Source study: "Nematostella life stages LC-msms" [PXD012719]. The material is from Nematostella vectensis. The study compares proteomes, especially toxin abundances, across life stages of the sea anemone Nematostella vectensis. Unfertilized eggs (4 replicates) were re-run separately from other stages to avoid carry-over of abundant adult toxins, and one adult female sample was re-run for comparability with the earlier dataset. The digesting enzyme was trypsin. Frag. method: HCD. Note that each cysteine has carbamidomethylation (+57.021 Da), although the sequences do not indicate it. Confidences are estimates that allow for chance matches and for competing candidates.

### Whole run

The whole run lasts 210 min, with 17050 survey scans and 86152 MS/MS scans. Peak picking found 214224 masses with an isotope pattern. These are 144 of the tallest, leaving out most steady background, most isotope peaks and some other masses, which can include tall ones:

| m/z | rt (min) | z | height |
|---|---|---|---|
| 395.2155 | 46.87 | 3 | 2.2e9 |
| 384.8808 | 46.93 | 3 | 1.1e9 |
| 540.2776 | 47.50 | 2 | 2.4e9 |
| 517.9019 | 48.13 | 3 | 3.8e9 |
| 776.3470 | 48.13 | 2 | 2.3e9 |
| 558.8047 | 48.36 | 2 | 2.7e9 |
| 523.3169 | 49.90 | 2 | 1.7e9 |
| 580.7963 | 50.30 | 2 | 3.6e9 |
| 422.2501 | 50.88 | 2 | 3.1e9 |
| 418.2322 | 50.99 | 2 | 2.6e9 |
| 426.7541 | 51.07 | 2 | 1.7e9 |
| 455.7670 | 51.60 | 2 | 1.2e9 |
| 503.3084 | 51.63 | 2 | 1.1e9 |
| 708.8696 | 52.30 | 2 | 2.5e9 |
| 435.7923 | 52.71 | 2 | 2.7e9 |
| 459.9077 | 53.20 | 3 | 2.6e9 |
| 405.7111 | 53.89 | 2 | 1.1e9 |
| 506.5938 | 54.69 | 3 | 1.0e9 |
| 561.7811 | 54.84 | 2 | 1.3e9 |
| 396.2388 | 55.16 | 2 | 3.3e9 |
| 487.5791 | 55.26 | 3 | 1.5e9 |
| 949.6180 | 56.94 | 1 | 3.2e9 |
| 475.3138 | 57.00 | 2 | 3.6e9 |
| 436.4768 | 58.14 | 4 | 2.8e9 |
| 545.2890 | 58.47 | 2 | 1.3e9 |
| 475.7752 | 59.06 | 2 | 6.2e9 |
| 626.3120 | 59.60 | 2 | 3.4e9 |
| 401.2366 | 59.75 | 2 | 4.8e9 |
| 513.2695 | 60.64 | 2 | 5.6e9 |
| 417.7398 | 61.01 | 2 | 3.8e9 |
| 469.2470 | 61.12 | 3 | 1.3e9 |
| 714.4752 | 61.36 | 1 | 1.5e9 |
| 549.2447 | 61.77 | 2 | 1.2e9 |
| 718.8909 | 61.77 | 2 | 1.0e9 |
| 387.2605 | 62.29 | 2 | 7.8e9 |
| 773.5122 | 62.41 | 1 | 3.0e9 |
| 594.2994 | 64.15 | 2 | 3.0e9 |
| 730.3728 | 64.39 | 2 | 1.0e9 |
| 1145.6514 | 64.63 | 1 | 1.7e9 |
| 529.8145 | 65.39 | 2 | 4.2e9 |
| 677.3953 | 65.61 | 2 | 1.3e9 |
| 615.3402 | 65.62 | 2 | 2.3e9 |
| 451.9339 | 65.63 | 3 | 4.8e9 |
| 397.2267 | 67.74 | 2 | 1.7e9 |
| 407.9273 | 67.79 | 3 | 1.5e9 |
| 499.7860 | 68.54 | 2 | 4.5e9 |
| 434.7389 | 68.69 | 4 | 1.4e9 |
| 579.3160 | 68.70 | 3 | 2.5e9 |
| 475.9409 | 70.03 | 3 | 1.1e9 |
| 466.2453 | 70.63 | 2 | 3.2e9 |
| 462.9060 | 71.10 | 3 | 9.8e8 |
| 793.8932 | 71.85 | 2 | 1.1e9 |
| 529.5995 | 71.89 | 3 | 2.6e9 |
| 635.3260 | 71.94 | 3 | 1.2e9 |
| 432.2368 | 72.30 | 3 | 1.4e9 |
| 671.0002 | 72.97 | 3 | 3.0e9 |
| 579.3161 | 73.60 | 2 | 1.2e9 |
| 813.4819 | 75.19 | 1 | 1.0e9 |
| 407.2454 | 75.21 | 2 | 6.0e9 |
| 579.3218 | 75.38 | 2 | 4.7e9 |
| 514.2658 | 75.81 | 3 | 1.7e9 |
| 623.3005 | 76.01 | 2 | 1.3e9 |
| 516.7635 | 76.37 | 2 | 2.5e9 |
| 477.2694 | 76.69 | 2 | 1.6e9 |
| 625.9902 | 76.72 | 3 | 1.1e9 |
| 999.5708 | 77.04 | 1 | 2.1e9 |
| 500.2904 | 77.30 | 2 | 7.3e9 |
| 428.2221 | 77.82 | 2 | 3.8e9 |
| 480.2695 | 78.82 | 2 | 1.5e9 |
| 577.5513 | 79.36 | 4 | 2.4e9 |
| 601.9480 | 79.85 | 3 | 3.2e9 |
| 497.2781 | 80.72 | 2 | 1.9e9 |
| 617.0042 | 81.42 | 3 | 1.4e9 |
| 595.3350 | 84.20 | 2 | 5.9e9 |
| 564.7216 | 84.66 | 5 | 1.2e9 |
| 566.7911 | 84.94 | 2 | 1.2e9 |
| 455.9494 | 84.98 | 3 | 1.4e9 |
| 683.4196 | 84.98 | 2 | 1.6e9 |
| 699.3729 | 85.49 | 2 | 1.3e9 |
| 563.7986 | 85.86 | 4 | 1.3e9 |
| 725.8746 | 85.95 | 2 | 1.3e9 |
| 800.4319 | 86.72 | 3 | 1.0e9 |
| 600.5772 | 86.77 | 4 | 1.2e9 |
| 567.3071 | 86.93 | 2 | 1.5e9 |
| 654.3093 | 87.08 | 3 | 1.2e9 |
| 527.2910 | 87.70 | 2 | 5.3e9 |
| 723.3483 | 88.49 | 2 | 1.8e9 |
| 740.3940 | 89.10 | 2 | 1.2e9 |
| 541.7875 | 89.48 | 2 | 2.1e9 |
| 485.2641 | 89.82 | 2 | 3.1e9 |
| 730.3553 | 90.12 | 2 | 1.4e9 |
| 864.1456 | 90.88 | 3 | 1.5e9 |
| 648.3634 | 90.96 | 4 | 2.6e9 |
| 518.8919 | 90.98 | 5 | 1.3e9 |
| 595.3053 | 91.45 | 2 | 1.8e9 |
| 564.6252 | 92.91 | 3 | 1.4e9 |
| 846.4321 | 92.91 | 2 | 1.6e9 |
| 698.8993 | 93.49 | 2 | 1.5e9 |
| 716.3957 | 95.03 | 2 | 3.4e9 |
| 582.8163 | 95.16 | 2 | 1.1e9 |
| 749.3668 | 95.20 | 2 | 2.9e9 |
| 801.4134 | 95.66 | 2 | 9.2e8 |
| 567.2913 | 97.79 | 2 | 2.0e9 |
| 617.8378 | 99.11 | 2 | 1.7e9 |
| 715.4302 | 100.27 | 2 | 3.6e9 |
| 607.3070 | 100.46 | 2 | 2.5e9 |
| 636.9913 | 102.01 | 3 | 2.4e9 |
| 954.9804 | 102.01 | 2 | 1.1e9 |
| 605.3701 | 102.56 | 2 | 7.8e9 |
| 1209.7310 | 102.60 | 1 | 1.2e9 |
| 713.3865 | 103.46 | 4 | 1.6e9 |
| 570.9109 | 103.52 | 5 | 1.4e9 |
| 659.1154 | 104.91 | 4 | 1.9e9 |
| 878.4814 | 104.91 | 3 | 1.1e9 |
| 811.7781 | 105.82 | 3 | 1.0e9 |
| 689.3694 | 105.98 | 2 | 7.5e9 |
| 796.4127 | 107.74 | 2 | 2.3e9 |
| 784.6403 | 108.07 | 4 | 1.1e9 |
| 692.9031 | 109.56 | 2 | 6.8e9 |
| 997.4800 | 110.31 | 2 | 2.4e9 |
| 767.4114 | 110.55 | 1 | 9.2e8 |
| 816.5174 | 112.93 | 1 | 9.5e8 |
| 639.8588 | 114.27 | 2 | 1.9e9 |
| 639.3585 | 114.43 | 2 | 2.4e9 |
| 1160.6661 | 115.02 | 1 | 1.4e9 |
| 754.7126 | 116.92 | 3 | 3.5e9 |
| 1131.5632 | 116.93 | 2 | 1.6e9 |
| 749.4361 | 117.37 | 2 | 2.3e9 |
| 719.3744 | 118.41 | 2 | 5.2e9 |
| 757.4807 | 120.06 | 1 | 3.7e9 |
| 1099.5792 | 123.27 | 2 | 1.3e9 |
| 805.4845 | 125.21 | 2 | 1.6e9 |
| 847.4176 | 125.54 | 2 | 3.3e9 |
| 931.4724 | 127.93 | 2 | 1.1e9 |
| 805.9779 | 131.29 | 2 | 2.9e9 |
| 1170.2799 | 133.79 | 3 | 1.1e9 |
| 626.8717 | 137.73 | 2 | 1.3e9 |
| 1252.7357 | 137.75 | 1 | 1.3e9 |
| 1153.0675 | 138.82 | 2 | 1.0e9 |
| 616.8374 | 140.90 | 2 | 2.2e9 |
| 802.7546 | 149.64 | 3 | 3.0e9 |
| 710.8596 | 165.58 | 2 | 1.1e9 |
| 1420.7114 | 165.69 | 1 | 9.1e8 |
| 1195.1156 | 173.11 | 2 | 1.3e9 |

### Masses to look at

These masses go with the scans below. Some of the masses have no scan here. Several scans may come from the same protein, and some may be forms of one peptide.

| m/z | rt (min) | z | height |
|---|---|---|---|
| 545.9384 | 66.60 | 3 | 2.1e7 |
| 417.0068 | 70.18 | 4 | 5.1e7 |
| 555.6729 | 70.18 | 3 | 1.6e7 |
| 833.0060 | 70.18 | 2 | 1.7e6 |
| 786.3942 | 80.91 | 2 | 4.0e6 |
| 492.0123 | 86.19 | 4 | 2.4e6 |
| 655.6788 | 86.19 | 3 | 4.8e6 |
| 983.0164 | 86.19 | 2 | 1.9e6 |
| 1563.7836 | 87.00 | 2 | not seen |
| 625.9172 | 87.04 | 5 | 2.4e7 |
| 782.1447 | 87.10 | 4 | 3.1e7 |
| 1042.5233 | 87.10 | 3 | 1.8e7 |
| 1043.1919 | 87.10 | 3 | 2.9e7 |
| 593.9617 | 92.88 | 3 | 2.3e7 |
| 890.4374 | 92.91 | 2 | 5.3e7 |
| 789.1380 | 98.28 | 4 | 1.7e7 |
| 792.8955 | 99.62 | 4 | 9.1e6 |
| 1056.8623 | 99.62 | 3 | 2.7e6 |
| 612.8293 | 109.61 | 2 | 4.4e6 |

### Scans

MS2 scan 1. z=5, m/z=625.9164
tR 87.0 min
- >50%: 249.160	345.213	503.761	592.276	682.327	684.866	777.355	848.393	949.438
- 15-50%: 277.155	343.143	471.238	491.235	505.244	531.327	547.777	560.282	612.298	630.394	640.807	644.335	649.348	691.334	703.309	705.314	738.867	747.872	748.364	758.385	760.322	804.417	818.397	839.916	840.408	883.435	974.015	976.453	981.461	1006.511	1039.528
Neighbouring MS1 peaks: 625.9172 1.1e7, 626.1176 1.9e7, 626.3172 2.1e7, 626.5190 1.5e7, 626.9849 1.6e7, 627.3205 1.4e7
Labelled peaks:
345.213: y3
505.244: y4
592.276: y5
777.355: y7
848.393: y8
949.438: y9
705.314: b6
818.397: b7
981.461: b8
491.235: b8^2
547.777: b9^2
612.298: b10^2
640.807: b11^2
691.334: b12^2
747.872: b13^2
804.417: b14^2
974.015: b17^2
1039.528: b18^2
703.309: y6-NH3
760.322: y7-NH3
682.327: b12-H2O^2
738.867: b13-H2O^2
249.160: internal IY-CO
277.155: internal IY
343.143: internal PNM
471.238: internal KPNM
Possible identities:
* ALMDHHIYLEGTLLKPNMVTAGQSCPTK (very strong, 99%)

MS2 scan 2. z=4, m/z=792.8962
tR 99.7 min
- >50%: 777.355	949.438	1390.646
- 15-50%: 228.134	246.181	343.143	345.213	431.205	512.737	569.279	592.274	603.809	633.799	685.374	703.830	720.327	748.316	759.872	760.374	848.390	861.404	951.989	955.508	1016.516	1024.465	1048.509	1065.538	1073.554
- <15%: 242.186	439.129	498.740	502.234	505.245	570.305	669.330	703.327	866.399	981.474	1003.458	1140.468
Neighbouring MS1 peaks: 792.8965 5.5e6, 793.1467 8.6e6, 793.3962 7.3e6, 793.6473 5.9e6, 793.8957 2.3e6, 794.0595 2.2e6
Relative to scan 1, this peptide measures about 43.01 Da heavier. Recurring here: that scan's y3, y4, y5, y7, y8 and y9. Moved by the same mass, divided by the ion's charge: scan 1's b6 to 748.316, b7 to 861.404, b8 to 1024.465, b8^2 to 512.737, b9^2 to 569.279.
Labelled peaks:
345.213: y3
505.245: y4
592.274: y5
720.327: y6
777.355: y7
848.390: y8
949.438: y9
1048.509: y10
1390.646: y13
759.872: y14^2
951.989: y18^2
1016.516: y19^2
228.134: b2
748.316: b6
861.404: b7
431.205: b7^2
1024.465: b8
512.737: b8^2
569.279: b9^2
633.799: b10^2
703.830: b12-H2O^2
760.374: b13-H2O^2
242.186: internal LK
343.143: internal PNM
Possible identities:
* (carb)-ALMDHHIYLEGTLLKPNMVTAGQSCPTK (moderate, 80%)

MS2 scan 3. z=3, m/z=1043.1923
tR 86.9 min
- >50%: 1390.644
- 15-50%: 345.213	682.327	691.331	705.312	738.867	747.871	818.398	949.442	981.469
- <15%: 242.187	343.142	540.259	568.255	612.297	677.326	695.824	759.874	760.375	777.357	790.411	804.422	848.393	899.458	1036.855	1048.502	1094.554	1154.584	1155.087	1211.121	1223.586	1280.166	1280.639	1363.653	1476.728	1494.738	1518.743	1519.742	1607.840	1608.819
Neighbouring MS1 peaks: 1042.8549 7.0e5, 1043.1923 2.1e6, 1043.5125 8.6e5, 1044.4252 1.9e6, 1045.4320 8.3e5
Labelled peaks:
345.213: y3
777.357: y7
848.393: y8
949.442: y9
1048.502: y10
1390.644: y13
695.824: y13^2
1518.743: y14
759.874: y14^2
1154.584: y21^2
1211.121: y22^2
568.255: b5
705.312: b6
818.398: b7
981.469: b8
1094.554: b9
1223.586: b10
612.297: b10^2
691.331: b12^2
1494.738: b13
747.871: b13^2
1607.840: b14
804.422: b14^2
1363.653: b12-H2O
682.327: b12-H2O^2
1476.728: b13-H2O
738.867: b13-H2O^2
540.259: a5
1036.855: prec-NH3^3
242.187: internal LK
343.142: internal PNM
760.375: y14^2 isotope
1155.087: y21^2 isotope
1519.742: y14 isotope
Possible identities:
* ALMDHHIYLEGTLLKPNMVTAGQSCPTK as its M+2 isotope (very strong, 99%)

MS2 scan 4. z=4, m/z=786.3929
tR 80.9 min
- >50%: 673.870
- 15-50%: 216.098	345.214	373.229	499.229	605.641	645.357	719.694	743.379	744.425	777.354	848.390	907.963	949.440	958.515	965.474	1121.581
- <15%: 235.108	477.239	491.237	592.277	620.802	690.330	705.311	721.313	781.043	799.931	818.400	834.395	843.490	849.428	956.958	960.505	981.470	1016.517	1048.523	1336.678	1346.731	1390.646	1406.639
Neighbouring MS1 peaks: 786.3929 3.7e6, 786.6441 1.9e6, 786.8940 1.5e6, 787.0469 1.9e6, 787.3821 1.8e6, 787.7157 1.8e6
Labelled peaks:
345.214: y3
592.277: y5
777.354: y7
848.390: y8
949.440: y9
1048.523: y10
1390.646: y13
1016.517: y19^2
721.313: b6
834.395: b7
499.229: b8^2
965.474: b26^3
690.330: b12-H2O^2
Possible identities:
* ALM(ox)DHHIYLEGTLLKPNMVTAGQSCPTK as its M+1 isotope (moderate, 65%)
* ALMDHHIYLEGTLLKPNM(ox)VTAGQSCPTK as its M+1 isotope (very weak, 25%)

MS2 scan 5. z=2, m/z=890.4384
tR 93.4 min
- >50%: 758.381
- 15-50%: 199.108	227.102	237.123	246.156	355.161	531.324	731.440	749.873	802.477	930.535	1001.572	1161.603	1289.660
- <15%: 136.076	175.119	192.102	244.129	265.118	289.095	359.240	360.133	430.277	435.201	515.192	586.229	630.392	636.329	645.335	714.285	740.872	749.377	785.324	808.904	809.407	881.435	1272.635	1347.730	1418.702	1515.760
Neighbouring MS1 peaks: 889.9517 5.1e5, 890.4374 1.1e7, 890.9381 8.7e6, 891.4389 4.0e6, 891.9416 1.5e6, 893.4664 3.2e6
Labelled peaks:
175.119: y1
246.156: y2
359.240: y3
430.277: y4
531.324: y5
630.392: y6
731.440: y7
802.477: y8
930.535: y9
1001.572: y10
1161.603: y11
1289.660: y12
645.335: y12^2
1418.702: y13
1515.760: y14
758.381: y14^2
808.904: y15^2
265.118: b2
1272.635: y12-NH3
636.329: y12-H2O^2
749.377: y14-H2O^2
749.873: y14-NH3^2
237.123: a2
881.435: prec-H2O^2
199.108: internal TP
227.102: internal PE
289.095: internal QC
355.161: internal PEQ
360.133: internal QCA
515.192: internal PEQC
586.229: internal PEQCA
714.285: internal PEQCAQ
136.076: imm Y
809.407: y15^2 isotope
Possible identities:
* YTPEQCAQATVTALAR (very strong, 99%)

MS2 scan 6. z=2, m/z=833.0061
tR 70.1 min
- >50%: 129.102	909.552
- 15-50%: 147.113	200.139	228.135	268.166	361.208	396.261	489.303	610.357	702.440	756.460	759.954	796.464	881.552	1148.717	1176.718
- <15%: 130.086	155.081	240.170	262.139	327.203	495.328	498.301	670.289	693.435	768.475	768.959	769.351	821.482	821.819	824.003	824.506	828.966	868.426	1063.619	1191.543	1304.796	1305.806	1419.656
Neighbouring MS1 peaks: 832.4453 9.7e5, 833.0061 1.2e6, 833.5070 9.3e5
Labelled peaks:
147.113: y1
262.139: y2
361.208: y3
489.303: y4
756.460: y7
498.301: b4
796.464: b7
909.552: b8
1063.619: b10
1176.718: b11
1304.796: b12
702.440: b13^2
759.954: b14^2
129.102: y1-H2O
130.086: y1-NH3
693.435: b13-H2O^2
768.475: a7
881.552: a8
1148.717: a11
824.003: prec-H2O^2
155.081: internal PG
268.166: internal IPG
396.261: internal PGIK
495.328: internal PGIKV
610.357: internal PGIKVD
824.506: prec-H2O^2 isotope
1305.806: b12 isotope
Possible identities:
* LLRDQGIIPGIKVDK (very strong, 99%)

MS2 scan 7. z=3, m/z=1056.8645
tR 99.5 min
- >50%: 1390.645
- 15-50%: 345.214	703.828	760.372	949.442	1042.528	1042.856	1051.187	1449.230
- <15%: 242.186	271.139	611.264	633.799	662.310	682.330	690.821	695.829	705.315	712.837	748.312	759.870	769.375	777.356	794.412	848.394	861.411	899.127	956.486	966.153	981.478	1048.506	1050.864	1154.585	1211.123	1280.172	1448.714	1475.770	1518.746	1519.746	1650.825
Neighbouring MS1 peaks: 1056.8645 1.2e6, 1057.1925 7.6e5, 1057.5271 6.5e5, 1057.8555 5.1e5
Compared with scan 1, the neutral mass is about 43.03 Da heavier. Shared peaks include that scan's y3, y7, y8 and y9. Moved by the same mass, divided by the ion's charge: that scan's b7 to 861.411, b10^2 to 633.799, b11^2 to 662.310, b12^2 to 712.837, b13^2 to 769.375.
Labelled peaks:
345.214: y3
777.356: y7
848.394: y8
949.442: y9
1048.506: y10
1390.645: y13
695.829: y13^2
1518.746: y14
759.870: y14^2
1154.585: y21^2
1211.123: y22^2
611.264: b5
748.312: b6
861.411: b7
633.799: b10^2
662.310: b11^2
712.837: b12^2
769.375: b13^2
1650.825: b14
703.828: b12-H2O^2
1519.746: b13-H2O
760.372: b13-H2O^2
1050.864: prec-H2O^3
1051.187: prec-NH3^3
242.186: internal LK
Possible identities:
* (carb)-ALMDHHIYLEGTLLKPNMVTAGQSCPTK (moderate, 80%)

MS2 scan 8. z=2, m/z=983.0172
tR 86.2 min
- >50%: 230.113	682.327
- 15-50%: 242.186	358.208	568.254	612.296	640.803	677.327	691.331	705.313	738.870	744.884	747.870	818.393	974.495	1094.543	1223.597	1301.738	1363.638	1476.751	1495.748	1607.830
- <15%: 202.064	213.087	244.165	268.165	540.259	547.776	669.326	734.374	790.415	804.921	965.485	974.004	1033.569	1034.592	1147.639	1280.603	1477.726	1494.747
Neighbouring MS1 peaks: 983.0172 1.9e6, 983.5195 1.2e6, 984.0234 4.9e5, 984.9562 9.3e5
Compared with scan 1, this peptide measures about 1160.53 Da lighter. Shared peaks include scan 1's b6, b7, b9^2, b10^2, b11^2, b12^2 and b13^2.
Labelled peaks:
230.113: y2
358.208: y3
1147.639: y10
568.254: b5
705.313: b6
818.393: b7
1094.543: b9
547.776: b9^2
1223.597: b10
612.296: b10^2
1280.603: b11
640.803: b11^2
691.331: b12^2
1494.747: b13
747.870: b13^2
1607.830: b14
213.087: y2-NH3
1363.638: b12-H2O
682.327: b12-H2O^2
1476.751: b13-H2O
738.870: b13-H2O^2
540.259: a5
974.004: prec-H2O^2
974.495: prec-NH3^2
242.186: internal LK
1495.748: b13 isotope
Possible identities:
* ALMDHHIYLEGTLLKPN (very strong, 99%)

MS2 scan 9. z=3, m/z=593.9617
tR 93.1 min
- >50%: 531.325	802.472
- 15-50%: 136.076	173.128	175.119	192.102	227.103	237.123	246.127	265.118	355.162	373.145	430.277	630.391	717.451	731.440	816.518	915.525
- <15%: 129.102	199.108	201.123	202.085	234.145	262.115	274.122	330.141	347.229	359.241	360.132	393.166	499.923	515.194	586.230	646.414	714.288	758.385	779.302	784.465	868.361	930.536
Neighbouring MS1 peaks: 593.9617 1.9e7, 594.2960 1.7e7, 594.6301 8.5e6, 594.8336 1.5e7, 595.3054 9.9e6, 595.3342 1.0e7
Same neutral mass as scan 5, in a different charge state and at about the same time. Shared peaks include scan 5's y3, y4, y5, y6, y7, y8, y9 and y14^2.
Labelled peaks:
175.119: y1
359.241: y3
430.277: y4
531.325: y5
630.391: y6
731.440: y7
802.472: y8
930.536: y9
758.385: y14^2
265.118: b2
779.302: b6
784.465: y8-H2O
237.123: a2
173.128: internal TV-CO
199.108: internal TP
201.123: internal TV
227.103: internal PE
355.162: internal PEQ
360.132: internal QCA
515.194: internal PEQC
586.230: internal PEQCA
714.288: internal PEQCAQ
136.076: imm Y
Possible identities:
* YTPEQCAQATVTALAR (very strong, 99%)

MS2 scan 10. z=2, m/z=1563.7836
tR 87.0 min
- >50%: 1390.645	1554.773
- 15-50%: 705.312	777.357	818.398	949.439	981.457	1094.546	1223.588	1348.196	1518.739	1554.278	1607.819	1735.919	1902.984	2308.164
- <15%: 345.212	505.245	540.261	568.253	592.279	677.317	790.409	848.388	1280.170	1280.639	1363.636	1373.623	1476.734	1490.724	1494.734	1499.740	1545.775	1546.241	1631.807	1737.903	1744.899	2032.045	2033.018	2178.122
Labelled peaks:
345.212: y3
505.245: y4
592.279: y5
777.357: y7
848.388: y8
949.439: y9
1390.645: y13
1518.739: y14
1631.807: y15
1744.899: y16
1902.984: y18
2308.164: y21
1348.196: y24^2
568.253: b5
705.312: b6
818.398: b7
981.457: b8
1094.546: b9
1223.588: b10
1494.734: b13
1607.819: b14
1735.919: b15
1373.623: y13-NH3
1363.636: b12-H2O
1476.734: b13-H2O
540.261: a5
677.317: a6
1554.278: prec-H2O^2
1554.773: prec-NH3^2
Possible identities:
* ALMDHHIYLEGTLLKPNMVTAGQSCPTK as its M+1 isotope (very strong, 99%)

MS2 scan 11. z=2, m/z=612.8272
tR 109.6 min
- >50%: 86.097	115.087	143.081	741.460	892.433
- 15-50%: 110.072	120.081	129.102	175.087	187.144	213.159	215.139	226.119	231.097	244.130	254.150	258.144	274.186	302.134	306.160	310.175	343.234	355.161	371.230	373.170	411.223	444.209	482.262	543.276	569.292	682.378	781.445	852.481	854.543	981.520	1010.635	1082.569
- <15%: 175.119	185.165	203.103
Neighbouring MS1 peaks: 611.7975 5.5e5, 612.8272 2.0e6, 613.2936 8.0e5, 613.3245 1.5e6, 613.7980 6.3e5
Labelled peaks:
310.175: y2
411.223: y3
482.262: y4
569.292: y5
682.378: y6
781.445: y7
852.481: y8
981.520: y9
1082.569: y10
143.081: b1
244.130: b2
373.170: b3
444.209: b4
543.276: b5
129.102: y1-H2O
226.119: b2-H2O
355.161: b3-H2O
115.087: a1
185.165: internal VL-CO
203.103: internal TE-CO
213.159: internal VL
231.097: internal TE
302.134: internal TEA
371.230: internal AVLS
86.097: imm L/I
Possible identities:
* (carb)-VTEAVLSATYK (strong, 90%)

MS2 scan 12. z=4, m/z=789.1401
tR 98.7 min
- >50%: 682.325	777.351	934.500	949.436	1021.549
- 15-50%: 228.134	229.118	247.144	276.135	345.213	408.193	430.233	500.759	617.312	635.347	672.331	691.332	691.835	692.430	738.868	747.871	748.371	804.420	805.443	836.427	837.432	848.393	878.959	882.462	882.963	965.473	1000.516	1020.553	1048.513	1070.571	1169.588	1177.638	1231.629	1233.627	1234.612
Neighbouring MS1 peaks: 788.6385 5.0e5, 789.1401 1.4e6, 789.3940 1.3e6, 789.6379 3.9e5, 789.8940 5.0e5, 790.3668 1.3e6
Labelled peaks:
345.213: y3
777.351: y7
848.393: y8
949.436: y9
1048.513: y10
691.332: b12^2
747.871: b13^2
804.420: b14^2
882.462: b15^2
682.325: b12-H2O^2
738.868: b13-H2O^2
691.835: b12^2 isotope
748.371: b13^2 isotope
882.963: b15^2 isotope
Possible identities:
* ALMDHHIYLEGTLLK(fo)PNMVTAGQSCPTK (weak, 40%)

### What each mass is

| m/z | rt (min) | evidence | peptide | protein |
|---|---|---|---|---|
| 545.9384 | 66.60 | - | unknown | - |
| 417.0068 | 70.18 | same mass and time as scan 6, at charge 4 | LLRDQGIIPGIKVDK | Fructose-bisphosphate aldolase (A7SF13) |
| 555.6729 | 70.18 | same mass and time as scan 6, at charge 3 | LLRDQGIIPGIKVDK | Fructose-bisphosphate aldolase (A7SF13) |
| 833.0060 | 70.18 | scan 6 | LLRDQGIIPGIKVDK | Fructose-bisphosphate aldolase (A7SF13) |
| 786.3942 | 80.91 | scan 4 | ALM(ox)DHHIYLEGTLLKPNMVTAGQSCPTK as its M+1 isotope (site uncertain) | Fructose-bisphosphate aldolase (A7SF13) |
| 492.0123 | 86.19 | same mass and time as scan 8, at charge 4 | ALMDHHIYLEGTLLKPN | Fructose-bisphosphate aldolase (A7SF13) |
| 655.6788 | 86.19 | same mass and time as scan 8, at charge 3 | ALMDHHIYLEGTLLKPN | Fructose-bisphosphate aldolase (A7SF13) |
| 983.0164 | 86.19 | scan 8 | ALMDHHIYLEGTLLKPN | Fructose-bisphosphate aldolase (A7SF13) |
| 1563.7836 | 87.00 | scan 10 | ALMDHHIYLEGTLLKPNMVTAGQSCPTK as its M+1 isotope | Fructose-bisphosphate aldolase (A7SF13) |
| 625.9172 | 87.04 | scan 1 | ALMDHHIYLEGTLLKPNMVTAGQSCPTK | Fructose-bisphosphate aldolase (A7SF13) |
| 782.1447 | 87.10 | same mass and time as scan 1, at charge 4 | ALMDHHIYLEGTLLKPNMVTAGQSCPTK | Fructose-bisphosphate aldolase (A7SF13) |
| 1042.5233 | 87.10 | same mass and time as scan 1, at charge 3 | ALMDHHIYLEGTLLKPNMVTAGQSCPTK | Fructose-bisphosphate aldolase (A7SF13) |
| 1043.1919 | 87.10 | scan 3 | ALMDHHIYLEGTLLKPNMVTAGQSCPTK as its M+2 isotope | Fructose-bisphosphate aldolase (A7SF13) |
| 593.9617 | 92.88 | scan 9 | YTPEQCAQATVTALAR | Fructose-bisphosphate aldolase (A7SF13) |
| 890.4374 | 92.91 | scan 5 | YTPEQCAQATVTALAR | Fructose-bisphosphate aldolase (A7SF13) |
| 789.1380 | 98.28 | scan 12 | ALMDHHIYLEGTLLK(fo)PNMVTAGQSCPTK (only a guess) | Fructose-bisphosphate aldolase (A7SF13), if the peptide is right |
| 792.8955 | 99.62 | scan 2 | (carb)-ALMDHHIYLEGTLLKPNMVTAGQSCPTK (uncertain) | Fructose-bisphosphate aldolase (A7SF13), if the peptide is right |
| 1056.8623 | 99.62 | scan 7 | (carb)-ALMDHHIYLEGTLLKPNMVTAGQSCPTK (uncertain) | Fructose-bisphosphate aldolase (A7SF13), if the peptide is right |
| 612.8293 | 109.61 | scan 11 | (carb)-VTEAVLSATYK | Fructose-bisphosphate aldolase (A7SF13) |

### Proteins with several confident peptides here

- Scans 1, 3, 4, 5, 6, 8, 9, 10 and 11: 5 peptides of Fructose-bisphosphate aldolase (NEMVEDRAFT_v1g244812, A7SF13). These scans cover residues 94-108 and 203-257 of its 360 residues. Scans 2, 7 and 12 may belong here too.